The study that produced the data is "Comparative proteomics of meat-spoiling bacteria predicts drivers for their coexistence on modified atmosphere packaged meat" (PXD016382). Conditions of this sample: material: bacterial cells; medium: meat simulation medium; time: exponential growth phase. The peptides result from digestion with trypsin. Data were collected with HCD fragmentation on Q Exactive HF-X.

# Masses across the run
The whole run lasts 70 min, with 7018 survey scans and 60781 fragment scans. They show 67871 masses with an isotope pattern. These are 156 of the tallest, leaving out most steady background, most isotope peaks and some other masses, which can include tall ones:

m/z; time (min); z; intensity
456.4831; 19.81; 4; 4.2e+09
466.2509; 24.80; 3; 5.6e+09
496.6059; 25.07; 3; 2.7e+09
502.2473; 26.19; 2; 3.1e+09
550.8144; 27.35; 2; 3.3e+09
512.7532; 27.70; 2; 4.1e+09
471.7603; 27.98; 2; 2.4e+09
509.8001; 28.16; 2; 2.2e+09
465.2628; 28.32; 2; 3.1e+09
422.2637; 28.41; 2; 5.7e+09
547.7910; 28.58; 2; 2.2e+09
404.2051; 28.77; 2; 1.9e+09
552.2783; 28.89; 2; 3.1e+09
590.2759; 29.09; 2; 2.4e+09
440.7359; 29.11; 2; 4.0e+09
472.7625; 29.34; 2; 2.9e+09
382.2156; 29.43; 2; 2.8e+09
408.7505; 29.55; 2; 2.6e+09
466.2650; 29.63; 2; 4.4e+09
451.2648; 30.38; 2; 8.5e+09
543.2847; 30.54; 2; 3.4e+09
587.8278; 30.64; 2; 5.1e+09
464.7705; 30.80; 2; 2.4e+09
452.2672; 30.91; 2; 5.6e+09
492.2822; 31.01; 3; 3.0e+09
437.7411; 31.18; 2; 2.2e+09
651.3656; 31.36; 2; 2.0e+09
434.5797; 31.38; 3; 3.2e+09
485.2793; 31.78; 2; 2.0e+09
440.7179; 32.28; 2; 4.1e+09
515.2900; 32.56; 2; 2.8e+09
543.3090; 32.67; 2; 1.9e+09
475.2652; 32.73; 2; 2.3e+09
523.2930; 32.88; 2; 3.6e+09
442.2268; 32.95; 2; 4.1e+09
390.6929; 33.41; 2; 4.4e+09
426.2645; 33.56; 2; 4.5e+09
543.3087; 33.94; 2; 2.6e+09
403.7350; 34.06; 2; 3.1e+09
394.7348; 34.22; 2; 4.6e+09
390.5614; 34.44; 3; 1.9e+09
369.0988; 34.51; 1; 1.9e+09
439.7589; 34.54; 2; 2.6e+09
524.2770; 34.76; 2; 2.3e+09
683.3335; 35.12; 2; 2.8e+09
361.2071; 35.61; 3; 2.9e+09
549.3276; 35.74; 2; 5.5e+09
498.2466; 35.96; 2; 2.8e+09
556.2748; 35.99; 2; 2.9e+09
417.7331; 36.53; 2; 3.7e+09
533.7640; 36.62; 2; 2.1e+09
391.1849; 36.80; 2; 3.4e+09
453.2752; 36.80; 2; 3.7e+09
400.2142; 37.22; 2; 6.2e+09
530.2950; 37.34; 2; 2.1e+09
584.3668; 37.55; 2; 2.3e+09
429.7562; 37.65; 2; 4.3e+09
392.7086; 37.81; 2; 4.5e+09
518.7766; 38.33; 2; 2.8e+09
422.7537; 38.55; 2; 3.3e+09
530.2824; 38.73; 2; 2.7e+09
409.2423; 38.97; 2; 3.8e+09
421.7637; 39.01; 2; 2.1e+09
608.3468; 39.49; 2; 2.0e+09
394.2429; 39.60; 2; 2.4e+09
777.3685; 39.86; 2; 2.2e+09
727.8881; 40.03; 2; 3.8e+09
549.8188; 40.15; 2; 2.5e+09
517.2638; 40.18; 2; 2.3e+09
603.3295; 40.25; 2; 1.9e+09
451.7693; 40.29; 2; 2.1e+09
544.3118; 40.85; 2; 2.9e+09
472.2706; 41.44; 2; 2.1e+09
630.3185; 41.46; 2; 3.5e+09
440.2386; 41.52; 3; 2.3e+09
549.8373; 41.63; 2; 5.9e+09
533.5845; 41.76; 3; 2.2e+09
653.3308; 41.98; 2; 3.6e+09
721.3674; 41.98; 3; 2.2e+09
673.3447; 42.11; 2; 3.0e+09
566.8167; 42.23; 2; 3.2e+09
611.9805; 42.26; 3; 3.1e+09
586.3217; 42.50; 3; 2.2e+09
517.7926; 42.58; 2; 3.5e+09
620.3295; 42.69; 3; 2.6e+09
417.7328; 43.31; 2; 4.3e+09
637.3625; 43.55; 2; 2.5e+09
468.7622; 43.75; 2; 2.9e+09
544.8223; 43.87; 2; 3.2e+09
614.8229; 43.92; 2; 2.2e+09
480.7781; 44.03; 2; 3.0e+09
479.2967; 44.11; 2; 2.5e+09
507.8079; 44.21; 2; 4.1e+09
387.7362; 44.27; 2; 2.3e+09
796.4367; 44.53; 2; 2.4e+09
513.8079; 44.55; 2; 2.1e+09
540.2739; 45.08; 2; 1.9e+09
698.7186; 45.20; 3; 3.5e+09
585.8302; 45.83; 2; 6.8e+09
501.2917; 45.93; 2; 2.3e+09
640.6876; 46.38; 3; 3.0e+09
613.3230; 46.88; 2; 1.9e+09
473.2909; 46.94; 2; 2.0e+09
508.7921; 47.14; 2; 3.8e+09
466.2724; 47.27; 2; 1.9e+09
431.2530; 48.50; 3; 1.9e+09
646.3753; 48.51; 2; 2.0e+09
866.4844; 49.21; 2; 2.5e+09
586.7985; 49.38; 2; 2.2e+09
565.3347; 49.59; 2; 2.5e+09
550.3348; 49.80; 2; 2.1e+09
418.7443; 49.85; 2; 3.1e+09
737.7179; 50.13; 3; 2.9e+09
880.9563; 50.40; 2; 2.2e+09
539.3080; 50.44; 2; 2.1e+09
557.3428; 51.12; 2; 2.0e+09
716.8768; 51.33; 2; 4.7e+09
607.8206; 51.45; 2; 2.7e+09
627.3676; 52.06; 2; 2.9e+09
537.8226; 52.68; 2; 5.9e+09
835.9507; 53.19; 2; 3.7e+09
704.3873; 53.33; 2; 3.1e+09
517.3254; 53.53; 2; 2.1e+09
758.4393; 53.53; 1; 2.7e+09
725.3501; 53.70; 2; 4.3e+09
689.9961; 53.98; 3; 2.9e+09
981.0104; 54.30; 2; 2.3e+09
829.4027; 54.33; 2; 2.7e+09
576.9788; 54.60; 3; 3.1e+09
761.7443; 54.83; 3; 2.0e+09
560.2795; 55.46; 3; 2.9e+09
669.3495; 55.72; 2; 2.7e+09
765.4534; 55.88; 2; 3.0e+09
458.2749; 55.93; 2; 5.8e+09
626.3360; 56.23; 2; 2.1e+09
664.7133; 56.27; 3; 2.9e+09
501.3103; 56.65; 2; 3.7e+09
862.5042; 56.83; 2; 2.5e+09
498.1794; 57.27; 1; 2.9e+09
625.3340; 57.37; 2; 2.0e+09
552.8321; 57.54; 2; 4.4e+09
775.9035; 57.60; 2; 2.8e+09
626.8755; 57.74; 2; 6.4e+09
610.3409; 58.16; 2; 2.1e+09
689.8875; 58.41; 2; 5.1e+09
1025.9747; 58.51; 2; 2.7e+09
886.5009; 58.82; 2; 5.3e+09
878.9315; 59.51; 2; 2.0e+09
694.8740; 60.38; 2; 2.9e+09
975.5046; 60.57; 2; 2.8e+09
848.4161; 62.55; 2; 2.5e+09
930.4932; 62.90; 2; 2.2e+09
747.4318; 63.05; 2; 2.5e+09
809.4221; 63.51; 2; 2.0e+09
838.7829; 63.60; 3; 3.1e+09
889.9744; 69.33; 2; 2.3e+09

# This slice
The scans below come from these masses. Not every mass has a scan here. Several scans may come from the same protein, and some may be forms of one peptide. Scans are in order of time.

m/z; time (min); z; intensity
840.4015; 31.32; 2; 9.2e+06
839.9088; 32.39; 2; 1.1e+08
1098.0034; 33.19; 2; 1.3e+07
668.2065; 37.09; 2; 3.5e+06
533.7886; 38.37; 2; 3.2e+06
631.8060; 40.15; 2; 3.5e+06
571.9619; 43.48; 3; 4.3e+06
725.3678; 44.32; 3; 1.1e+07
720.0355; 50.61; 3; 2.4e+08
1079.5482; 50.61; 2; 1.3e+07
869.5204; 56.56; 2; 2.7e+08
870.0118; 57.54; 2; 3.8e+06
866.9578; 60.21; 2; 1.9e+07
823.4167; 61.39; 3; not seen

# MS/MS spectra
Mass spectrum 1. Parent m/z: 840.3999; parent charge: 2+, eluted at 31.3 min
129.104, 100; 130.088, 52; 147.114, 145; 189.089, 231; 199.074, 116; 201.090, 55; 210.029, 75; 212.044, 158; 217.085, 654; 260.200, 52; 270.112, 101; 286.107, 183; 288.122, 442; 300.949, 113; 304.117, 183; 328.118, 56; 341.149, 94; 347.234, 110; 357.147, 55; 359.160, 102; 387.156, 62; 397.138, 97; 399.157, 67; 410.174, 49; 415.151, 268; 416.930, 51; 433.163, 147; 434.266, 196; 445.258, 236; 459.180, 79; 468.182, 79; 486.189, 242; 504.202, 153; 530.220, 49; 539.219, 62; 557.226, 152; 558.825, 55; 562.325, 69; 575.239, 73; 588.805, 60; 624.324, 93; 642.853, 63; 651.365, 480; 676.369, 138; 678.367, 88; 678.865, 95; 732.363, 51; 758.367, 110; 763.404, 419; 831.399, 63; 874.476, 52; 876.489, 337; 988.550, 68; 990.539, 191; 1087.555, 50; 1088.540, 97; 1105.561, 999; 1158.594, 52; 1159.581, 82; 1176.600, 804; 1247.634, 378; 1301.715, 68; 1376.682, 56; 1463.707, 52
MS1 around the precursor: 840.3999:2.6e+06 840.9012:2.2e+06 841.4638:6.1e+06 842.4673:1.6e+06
Peptide matches: {"SESEAAN(+0.98)NLSNQSSLK": "90%", "SESEAANN(+0.98)LSNQSSLK": "5%"}
From: Transcription termination/antitermination protein NusA (nusA, A0AB35FXI8)
Fragment assignments (best match): 129.104 y1-H2O, 130.088 y1-NH3, 147.114 y1, 189.089 a2, 199.074 b2-H2O, 201.090 int. EA, 217.085 b2, 260.200 y2, 270.112 int. SEA-H2O, 286.107 b3-H2O, 288.122 int. SEA, 304.117 b3, 347.234 y3, 359.160 int. SEAA, 387.156 int. EAAN(+0.98), 415.151 b4-H2O, 433.163 b4, 434.266 y4, 486.189 b5-H2O, 504.202 b5, 557.226 b6-H2O, 562.325 y5, 575.239 b6, 588.805 y11²⁺, 624.324 y12²⁺, 676.369 y6, 732.363 y14²⁺, 763.404 y7, 831.399 p-H2O²⁺, 876.489 y8, 990.539 y9, 1087.555 y10-H2O, 1088.540 y10-NH3, 1105.561 y10, 1158.594 y11-H2O, 1159.581 y11-NH3, 1176.600 y11, 1247.634 y12, 1376.682 y13, 1463.707 y14

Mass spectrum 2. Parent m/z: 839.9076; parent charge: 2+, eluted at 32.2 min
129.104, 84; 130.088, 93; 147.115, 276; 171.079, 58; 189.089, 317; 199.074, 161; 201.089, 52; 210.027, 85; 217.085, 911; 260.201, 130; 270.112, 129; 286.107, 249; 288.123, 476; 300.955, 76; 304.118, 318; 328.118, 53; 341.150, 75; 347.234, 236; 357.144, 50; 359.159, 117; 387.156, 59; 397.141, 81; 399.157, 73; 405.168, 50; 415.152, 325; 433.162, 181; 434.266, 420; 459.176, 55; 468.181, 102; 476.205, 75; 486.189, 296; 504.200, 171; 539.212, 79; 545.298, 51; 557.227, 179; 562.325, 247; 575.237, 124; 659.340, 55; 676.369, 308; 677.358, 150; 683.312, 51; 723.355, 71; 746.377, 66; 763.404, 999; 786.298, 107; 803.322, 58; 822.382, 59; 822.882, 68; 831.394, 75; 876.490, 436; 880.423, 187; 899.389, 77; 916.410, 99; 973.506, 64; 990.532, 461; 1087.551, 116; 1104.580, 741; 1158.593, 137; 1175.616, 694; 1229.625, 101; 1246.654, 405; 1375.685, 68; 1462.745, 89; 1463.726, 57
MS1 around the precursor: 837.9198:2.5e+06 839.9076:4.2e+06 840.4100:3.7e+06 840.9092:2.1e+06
Against scan 1, this peptide measures about 0.98 Da lighter. The peaks in common include scan 1's y2, y3, y4, y5, y6, y7, y8 and y9. Shifted by that mass: that scan's y10 to 1104.580, y11 to 1175.616, y12 to 1246.654, y13 to 1375.685.
Peptide matches: {"SESEAANNLSNQSSLK": "99%"}
From: Transcription termination/antitermination protein NusA (nusA, A0AB35FXI8)
Fragment assignments: 129.104 y1-H2O, 130.088 y1-NH3, 147.115 y1, 189.089 a2, 199.074 b2-H2O, 201.089 int. EA, 217.085 b2, 260.201 y2, 270.112 int. SEA-H2O, 286.107 b3-H2O, 288.123 int. SEA, 304.118 b3, 347.234 y3, 359.159 int. SEAA, 405.168 a4, 415.152 b4-H2O, 433.162 b4, 434.266 y4, 476.205 a5, 486.189 b5-H2O, 504.200 b5, 545.298 y5-NH3, 557.227 b6-H2O, 562.325 y5, 575.237 b6, 659.340 y6-NH3, 676.369 y6, 723.355 y14-NH3²⁺, 746.377 y7-NH3, 763.404 y7, 786.298 b8-NH3, 803.322 b8, 831.394 p-NH3²⁺, 876.490 y8, 899.389 b9-NH3, 916.410 b9, 973.506 y9-NH3, 990.532 y9, 1087.551 y10-NH3, 1104.580 y10, 1158.593 y11-NH3, 1175.616 y11, 1229.625 y12-NH3, 1246.654 y12, 1375.685 y13

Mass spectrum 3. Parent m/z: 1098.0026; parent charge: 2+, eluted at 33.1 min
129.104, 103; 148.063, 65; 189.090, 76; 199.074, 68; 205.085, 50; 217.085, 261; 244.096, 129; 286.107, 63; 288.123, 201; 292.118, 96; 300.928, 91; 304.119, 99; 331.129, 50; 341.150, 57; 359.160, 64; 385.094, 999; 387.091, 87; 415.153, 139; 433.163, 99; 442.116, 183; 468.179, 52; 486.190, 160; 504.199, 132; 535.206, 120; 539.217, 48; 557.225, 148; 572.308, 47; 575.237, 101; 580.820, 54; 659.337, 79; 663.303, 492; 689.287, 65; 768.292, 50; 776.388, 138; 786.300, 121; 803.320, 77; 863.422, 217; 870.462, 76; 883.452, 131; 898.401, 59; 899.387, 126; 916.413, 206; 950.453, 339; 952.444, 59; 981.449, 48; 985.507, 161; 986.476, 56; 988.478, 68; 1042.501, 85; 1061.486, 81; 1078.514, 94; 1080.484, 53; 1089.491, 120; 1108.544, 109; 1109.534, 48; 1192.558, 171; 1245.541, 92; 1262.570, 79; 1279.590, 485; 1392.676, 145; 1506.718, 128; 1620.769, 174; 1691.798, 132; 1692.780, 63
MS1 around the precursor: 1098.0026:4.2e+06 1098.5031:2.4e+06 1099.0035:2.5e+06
Relative to scan 2, this peptide measures about 516.19 Da heavier. Recurring here: that scan's b2, b3, b4, b5, b6, b8 and b9. Moved by the same mass: scan 2's y1 to 663.303 (y6 here), y2 to 776.388 (y7 here), y3 to 863.422 (y8 here), y4 to 950.453 (y9 here), y5 to 1078.514 (y10 here).
Peptide matches: {"SESEAANNLSNQSSLKNESGE": "99%"}
From: Transcription termination/antitermination protein NusA (nusA, A0AB35FXI8)
Fragment assignments: 148.063 y1, 189.090 a2, 199.074 b2-H2O, 205.085 y2, 217.085 b2, 244.096 int. NE, 286.107 b3-H2O, 288.123 int. SEA, 292.118 y3, 304.119 b3, 331.129 int. NES, 359.160 int. SEAA, 415.153 b4-H2O, 433.163 b4, 486.190 b5-H2O, 504.199 b5, 535.206 y5, 557.225 b6-H2O, 575.237 b6, 663.303 y6, 689.287 b7, 776.388 y7, 786.300 b8-NH3, 803.320 b8, 863.422 y8, 898.401 b9-H2O, 899.387 b9-NH3, 916.413 b9, 950.453 y9, 952.444 b18²⁺, 981.449 y19-NH3²⁺, 1061.486 y10-NH3, 1078.514 y10, 1089.491 p-NH3²⁺, 1192.558 y11, 1245.541 b12, 1262.570 y12-NH3, 1279.590 y12, 1392.676 y13, 1506.718 y14, 1620.769 y15, 1691.798 y16

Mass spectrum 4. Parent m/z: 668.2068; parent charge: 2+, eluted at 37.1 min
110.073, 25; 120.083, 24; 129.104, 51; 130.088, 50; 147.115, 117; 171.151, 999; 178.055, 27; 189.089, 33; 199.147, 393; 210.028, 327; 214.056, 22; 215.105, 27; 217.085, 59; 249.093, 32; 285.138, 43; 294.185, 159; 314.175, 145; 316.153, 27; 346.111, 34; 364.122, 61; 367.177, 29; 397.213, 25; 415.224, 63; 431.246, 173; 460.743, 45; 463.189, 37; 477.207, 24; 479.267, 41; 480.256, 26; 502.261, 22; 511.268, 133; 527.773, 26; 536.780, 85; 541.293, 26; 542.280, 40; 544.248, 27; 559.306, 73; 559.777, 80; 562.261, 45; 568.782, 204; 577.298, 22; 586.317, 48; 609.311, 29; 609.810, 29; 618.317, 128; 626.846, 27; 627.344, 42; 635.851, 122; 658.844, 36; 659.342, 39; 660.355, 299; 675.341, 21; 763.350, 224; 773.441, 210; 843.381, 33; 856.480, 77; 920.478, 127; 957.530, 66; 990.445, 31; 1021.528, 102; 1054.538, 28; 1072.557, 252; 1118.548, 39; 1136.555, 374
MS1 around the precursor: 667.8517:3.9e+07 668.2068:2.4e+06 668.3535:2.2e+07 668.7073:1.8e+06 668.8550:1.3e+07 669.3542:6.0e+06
Peptide matches: no confident match

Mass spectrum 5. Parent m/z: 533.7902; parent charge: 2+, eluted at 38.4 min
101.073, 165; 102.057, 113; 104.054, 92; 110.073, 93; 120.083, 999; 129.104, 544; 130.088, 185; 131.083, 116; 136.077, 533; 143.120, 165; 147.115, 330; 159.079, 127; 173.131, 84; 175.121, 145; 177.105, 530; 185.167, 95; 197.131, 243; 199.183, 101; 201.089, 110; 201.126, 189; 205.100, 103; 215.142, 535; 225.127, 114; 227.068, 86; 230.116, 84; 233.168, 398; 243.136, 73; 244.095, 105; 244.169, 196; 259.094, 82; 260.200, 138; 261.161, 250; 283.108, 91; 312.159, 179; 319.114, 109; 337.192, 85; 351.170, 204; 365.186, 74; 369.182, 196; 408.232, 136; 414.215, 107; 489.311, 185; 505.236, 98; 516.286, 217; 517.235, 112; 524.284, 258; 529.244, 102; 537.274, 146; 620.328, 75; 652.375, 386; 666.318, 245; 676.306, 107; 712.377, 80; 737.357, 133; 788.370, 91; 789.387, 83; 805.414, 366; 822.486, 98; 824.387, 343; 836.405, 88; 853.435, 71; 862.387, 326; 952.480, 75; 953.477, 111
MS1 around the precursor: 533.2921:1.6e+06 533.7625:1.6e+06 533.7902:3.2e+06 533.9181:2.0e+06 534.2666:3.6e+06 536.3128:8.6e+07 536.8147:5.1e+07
Peptide matches: {"QDGIYTQLK at M+1": "99%"}
From: YxjI protein (KII88_03705, A0AB35FYG2)
Fragment assignments: 101.073 a1, 129.104 y1-H2O, 130.088 y1-NH3, 136.077 imm(Y), 147.115 y1, 227.068 b2-NH3, 244.095 b2, 260.200 y2, 283.108 b3-H2O, 489.311 y4, 524.284 p-H2O²⁺, 652.375 y5, 788.370 b7-H2O, 822.486 y7

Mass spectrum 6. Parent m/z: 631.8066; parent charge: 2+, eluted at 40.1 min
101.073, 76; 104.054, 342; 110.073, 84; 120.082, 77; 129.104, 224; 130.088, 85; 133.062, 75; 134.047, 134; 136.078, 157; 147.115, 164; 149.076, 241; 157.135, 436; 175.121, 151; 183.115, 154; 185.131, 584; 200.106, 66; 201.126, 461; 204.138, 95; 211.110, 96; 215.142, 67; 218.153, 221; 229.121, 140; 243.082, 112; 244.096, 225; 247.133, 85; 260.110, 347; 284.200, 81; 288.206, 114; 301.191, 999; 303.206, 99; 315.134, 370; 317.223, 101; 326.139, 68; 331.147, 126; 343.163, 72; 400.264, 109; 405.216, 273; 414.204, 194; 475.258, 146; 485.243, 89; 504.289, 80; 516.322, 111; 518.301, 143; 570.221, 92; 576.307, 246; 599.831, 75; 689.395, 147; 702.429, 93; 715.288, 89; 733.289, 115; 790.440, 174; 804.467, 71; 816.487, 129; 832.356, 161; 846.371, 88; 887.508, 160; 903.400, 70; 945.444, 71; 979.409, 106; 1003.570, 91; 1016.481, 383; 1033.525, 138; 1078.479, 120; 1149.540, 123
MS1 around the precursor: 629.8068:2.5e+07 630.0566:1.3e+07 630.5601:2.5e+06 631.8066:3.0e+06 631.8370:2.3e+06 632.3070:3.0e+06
Peptide matches: {"IAVYTHDTDLD": "99%"}
From: Transcription termination/antitermination protein NusA (nusA, A0AB35FXI8)
Fragment assignments: 110.073 imm(H), 134.047 y1, 136.078 imm(Y), 157.135 a2, 185.131 b2, 229.121 y2-H2O, 247.133 y2, 284.200 b3, 715.288 y6, 979.409 y8, 1016.481 b9, 1078.479 y9

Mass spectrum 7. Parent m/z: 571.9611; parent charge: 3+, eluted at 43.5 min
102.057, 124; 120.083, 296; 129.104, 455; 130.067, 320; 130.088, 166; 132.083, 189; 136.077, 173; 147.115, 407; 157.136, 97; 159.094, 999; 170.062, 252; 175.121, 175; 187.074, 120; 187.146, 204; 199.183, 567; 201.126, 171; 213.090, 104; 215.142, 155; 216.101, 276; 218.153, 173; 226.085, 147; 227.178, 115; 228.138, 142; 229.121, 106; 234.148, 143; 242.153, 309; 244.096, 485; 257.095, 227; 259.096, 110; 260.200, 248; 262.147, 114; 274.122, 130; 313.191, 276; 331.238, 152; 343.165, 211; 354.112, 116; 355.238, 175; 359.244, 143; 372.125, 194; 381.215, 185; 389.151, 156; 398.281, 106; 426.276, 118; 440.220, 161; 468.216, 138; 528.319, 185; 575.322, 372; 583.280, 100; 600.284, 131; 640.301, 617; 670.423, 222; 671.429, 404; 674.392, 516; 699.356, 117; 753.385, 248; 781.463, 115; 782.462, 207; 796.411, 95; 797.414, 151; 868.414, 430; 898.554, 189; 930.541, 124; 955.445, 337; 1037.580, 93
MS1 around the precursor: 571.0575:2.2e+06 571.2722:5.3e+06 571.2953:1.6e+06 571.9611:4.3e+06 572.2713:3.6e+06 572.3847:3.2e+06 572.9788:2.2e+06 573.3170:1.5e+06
Peptide matches: no confident match

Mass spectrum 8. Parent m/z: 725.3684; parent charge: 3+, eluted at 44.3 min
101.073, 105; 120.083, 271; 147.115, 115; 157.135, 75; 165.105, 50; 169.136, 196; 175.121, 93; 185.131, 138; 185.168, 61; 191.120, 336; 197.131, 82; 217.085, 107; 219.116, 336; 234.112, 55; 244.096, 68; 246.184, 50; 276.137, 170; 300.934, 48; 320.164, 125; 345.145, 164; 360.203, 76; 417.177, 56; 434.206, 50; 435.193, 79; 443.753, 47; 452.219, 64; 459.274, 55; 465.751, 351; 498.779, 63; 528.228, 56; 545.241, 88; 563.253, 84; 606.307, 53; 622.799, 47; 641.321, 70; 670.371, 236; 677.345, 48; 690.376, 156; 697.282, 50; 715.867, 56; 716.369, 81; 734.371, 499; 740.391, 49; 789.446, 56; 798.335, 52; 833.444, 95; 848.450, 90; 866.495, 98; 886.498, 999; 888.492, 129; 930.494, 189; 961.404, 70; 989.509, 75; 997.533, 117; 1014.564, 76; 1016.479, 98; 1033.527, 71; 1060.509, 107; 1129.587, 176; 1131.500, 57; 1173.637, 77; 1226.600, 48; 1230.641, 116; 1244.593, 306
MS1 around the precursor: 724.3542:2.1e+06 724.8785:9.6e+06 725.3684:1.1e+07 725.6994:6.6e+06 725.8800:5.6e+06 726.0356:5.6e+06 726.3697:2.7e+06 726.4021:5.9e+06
Peptide matches: {"IAVYTHDTDLDPVGAM(+15.99)VGQR": "99%"}
From: Transcription termination/antitermination protein NusA (nusA, A0AB35FXI8)
Fragment assignments: 101.073 imm(Q), 157.135 a2, 175.121 y1, 185.131 b2, 360.203 y3, 459.274 y4, 465.751 y9²⁺, 606.307 y5, 622.799 b11²⁺, 670.371 y7-CH4SO, 677.345 y6, 734.371 y7, 833.444 y8, 866.495 y9-CH4SO, 930.494 y9, 1016.479 b9, 1244.593 b11
Probable second peptide in the scan: AFTDQPVSDEIVK/2 at m/z 724.88, with 147.115 y1, 219.116 b2, 246.184 y2, 320.164 b3, 435.193 b4, 563.253 b5, 690.376 y6, 789.446 y7, 886.498 y8, 1014.564 y9, 1129.587 y10, 1230.641 y11

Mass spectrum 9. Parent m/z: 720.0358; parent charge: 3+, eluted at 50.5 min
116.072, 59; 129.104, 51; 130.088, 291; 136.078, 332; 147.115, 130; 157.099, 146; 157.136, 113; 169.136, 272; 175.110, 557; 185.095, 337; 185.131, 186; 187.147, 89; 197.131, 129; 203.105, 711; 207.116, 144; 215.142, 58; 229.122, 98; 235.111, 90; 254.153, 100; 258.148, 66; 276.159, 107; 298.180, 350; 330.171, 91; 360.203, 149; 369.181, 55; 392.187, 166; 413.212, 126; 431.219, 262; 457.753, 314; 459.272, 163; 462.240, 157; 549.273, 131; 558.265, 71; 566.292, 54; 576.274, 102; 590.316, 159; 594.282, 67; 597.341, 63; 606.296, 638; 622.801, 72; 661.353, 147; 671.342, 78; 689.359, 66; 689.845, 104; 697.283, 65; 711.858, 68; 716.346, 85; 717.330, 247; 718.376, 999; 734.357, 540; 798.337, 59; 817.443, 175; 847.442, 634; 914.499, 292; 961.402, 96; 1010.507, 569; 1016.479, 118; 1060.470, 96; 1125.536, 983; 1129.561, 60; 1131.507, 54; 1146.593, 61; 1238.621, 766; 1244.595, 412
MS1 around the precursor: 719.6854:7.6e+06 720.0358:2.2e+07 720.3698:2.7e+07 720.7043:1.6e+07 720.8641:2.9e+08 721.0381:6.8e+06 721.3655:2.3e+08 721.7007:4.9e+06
Compared with scan 8, this peptide measures about 16.00 Da lighter. Shared peaks include scan 8's b2, b9, b11, b11²⁺, y3 and y4. Moved by the same mass: that scan's y5 to 590.316, y6 to 661.353, y7 to 718.376, y8 to 817.443, y9 to 914.499.
Peptide matches: {"IAVYTHDTDLDPVGAMVGQR": "99%"}
From: Transcription termination/antitermination protein NusA (nusA, A0AB35FXI8)
Fragment assignments: 136.078 imm(Y), 157.136 a2, 185.131 b2, 254.153 int. PVG, 330.171 int. TDL, 360.203 y3, 369.181 int. DPVG, 457.753 y9²⁺, 459.272 y4, 590.316 y5, 622.801 b11²⁺, 661.353 y6, 671.342 y13-NH3²⁺, 711.858 b13-H2O²⁺, 718.376 y7, 817.443 y8, 914.499 y9, 1016.479 b9, 1129.561 b10, 1244.595 b11
Probable second peptide in the scan: TTLDYLQGSWEK/2 at m/z 720.86, with 147.115 y1, 203.105 b2, 276.159 y2, 431.219 b4, 462.240 y3, 549.273 y4, 594.282 b5, 606.296 y5, 734.357 y6, 847.442 y7, 1010.507 y8, 1125.536 y9, 1238.621 y10

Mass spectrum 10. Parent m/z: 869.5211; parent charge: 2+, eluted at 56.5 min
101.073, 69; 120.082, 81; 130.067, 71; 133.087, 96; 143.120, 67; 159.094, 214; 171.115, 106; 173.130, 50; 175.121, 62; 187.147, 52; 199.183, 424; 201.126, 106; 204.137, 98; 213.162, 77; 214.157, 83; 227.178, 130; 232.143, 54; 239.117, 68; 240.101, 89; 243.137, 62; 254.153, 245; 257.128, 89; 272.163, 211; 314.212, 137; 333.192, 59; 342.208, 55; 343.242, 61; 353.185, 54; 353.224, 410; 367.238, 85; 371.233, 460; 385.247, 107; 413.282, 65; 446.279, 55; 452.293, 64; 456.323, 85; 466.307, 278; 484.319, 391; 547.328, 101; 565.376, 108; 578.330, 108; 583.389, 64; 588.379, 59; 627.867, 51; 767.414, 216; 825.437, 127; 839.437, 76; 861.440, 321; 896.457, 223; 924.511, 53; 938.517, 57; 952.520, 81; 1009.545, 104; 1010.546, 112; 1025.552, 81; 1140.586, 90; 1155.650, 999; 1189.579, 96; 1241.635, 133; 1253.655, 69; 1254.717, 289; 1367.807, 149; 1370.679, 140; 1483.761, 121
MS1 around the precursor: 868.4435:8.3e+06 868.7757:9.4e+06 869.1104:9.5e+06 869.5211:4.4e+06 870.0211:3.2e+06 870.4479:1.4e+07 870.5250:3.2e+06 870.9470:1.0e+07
Peptide matches: {"AVTVIVPDNQLSLAIGK": "90%"}
From: Transcription termination/antitermination protein NusA (nusA, A0AB35FXI8)
Fragment assignments: 101.073 imm(Q), 143.120 a2, 171.115 b2, 173.130 int. VT-CO, 201.126 int. VT, 204.137 y2, 213.162 int. VI, 254.153 b3-H2O, 272.163 b3, 314.212 int. TVI, 353.224 b4-H2O, 371.233 b4, 385.247 int. LSLA, 413.282 int. VTVI, 456.323 a5, 466.307 b5-H2O, 484.319 b5, 565.376 b6-H2O, 578.330 y11²⁺, 583.389 b6, 588.379 y6, 627.867 y12²⁺, 1155.650 y11, 1254.717 y12, 1367.807 y13
Probable second peptide in the scan: IIDSQLSEHQAEGWLEGYTLTGR/3 at m/z 868.44, with 175.121 y1, 227.178 b2, 232.143 y2, 333.192 y3, 342.208 b3, 446.279 y4, 547.328 y5, 767.414 y7, 896.457 y8, 1009.545 y9

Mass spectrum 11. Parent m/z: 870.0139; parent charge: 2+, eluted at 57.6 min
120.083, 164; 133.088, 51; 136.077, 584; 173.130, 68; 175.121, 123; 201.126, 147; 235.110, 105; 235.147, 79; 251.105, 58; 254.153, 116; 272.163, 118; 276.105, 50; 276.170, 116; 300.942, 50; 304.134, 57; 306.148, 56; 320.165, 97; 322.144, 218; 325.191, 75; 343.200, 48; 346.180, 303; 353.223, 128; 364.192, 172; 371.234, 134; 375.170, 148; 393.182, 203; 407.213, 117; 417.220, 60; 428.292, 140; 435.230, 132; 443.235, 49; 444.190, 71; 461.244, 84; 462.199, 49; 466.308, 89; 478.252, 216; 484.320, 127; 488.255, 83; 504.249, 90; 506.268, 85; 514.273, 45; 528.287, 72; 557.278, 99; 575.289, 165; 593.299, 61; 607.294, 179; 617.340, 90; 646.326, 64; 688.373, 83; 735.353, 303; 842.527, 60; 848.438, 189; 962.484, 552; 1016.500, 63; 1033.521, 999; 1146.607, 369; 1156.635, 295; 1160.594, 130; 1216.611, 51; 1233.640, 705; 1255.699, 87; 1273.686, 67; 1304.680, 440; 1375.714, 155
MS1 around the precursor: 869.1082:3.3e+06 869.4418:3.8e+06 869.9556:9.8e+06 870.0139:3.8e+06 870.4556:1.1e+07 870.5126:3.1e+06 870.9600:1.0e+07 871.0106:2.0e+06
Peptide matches: {"AVTVIVPDN(+0.98)QLSLAIGK": "25%"}
From: Transcription termination/antitermination protein NusA (nusA, A0AB35FXI8), if the peptide is right
Fragment assignments: 254.153 b3-H2O, 272.163 b3, 353.223 b4-H2O, 371.234 b4, 466.308 b5-H2O, 484.320 b5, 1156.635 y11, 1255.699 y12

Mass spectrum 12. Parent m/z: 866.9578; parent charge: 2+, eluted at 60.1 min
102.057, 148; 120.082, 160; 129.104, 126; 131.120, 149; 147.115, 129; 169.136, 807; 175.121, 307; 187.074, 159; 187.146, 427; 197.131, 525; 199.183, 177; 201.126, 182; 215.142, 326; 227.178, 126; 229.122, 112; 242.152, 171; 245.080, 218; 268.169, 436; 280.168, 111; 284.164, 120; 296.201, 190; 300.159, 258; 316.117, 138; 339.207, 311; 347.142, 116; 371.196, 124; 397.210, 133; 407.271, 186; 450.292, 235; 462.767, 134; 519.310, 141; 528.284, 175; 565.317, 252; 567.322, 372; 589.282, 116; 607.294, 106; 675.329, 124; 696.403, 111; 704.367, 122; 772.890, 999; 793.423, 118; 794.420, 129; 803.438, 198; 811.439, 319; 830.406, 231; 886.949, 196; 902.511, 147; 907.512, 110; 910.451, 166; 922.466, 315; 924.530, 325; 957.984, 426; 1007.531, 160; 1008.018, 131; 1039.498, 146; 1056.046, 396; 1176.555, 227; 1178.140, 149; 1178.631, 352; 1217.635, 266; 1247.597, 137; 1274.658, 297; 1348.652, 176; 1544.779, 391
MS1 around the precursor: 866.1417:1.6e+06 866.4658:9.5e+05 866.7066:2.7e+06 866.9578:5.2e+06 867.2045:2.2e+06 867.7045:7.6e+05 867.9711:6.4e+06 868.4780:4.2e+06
Peptide matches: no confident match

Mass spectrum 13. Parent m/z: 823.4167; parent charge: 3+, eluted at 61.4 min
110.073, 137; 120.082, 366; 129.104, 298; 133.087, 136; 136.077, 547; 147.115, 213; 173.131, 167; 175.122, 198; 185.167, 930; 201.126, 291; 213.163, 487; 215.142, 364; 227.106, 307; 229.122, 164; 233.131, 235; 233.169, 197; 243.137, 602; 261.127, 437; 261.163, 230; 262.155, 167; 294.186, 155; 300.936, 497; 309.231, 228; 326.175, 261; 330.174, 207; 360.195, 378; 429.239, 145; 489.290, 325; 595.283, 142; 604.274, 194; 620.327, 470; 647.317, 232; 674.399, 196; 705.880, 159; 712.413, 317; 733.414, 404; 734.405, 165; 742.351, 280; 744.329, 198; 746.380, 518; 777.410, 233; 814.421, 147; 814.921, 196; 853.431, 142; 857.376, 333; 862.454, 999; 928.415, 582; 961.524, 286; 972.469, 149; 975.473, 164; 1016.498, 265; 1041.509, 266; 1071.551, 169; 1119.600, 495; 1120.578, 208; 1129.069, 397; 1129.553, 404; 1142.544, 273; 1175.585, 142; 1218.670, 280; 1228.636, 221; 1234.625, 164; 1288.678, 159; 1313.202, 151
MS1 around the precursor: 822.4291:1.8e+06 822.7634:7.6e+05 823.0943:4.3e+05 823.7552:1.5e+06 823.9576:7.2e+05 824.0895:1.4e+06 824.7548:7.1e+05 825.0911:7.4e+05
Peptide matches: {"LFEQEVPEVYDGTVEIMNISR": "99%"}
From: Transcription termination/antitermination protein NusA (nusA, A0AB35FXI8)
Fragment assignments: 120.082 imm(F), 136.077 imm(Y), 175.122 y1, 233.169 a2, 261.163 b2, 262.155 y2, 326.175 int. EVP, 489.290 y4, 604.274 int. PEVYD, 620.327 y5, 647.317 b5, 733.414 y6, 746.380 b6, 853.431 y15-NH3²⁺, 862.454 y7, 961.524 y8, 972.469 b8, 1071.551 b9, 1119.600 y10, 1234.625 y11

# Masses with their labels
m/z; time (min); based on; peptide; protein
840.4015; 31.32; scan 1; SESEAAN(+0.98)NLSNQSSLK (site uncertain); nusA
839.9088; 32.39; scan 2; SESEAANNLSNQSSLK; nusA
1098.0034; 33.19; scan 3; SESEAANNLSNQSSLKNESGE; nusA
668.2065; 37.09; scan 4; unknown; -
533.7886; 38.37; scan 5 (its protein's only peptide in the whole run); QDGIYTQLK at M+1; YxjI protein (A0AB35FYG2) (rests on one peptide)
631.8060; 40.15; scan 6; IAVYTHDTDLD; nusA
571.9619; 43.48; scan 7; unknown; -
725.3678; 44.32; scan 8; IAVYTHDTDLDPVGAM(+15.99)VGQR; nusA
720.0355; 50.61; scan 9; IAVYTHDTDLDPVGAMVGQR; nusA
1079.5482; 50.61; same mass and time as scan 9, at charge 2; IAVYTHDTDLDPVGAMVGQR; nusA
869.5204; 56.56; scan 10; AVTVIVPDNQLSLAIGK; nusA
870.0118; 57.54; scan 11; AVTVIVPDN(+0.98)QLSLAIGK (only a guess); nusA, if the peptide is right
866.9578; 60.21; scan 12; unknown; -
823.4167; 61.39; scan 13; LFEQEVPEVYDGTVEIMNISR; nusA

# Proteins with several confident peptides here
- Scans 1, 2, 3, 6, 8, 9, 10 and 13: 6 peptides of Transcription termination/antitermination protein NusA (nusA, A0AB35FXI8). These scans cover residues 210-230, 238-257, 307-323 and 343-363 of its 363 residues. Scan 11 may belong here too.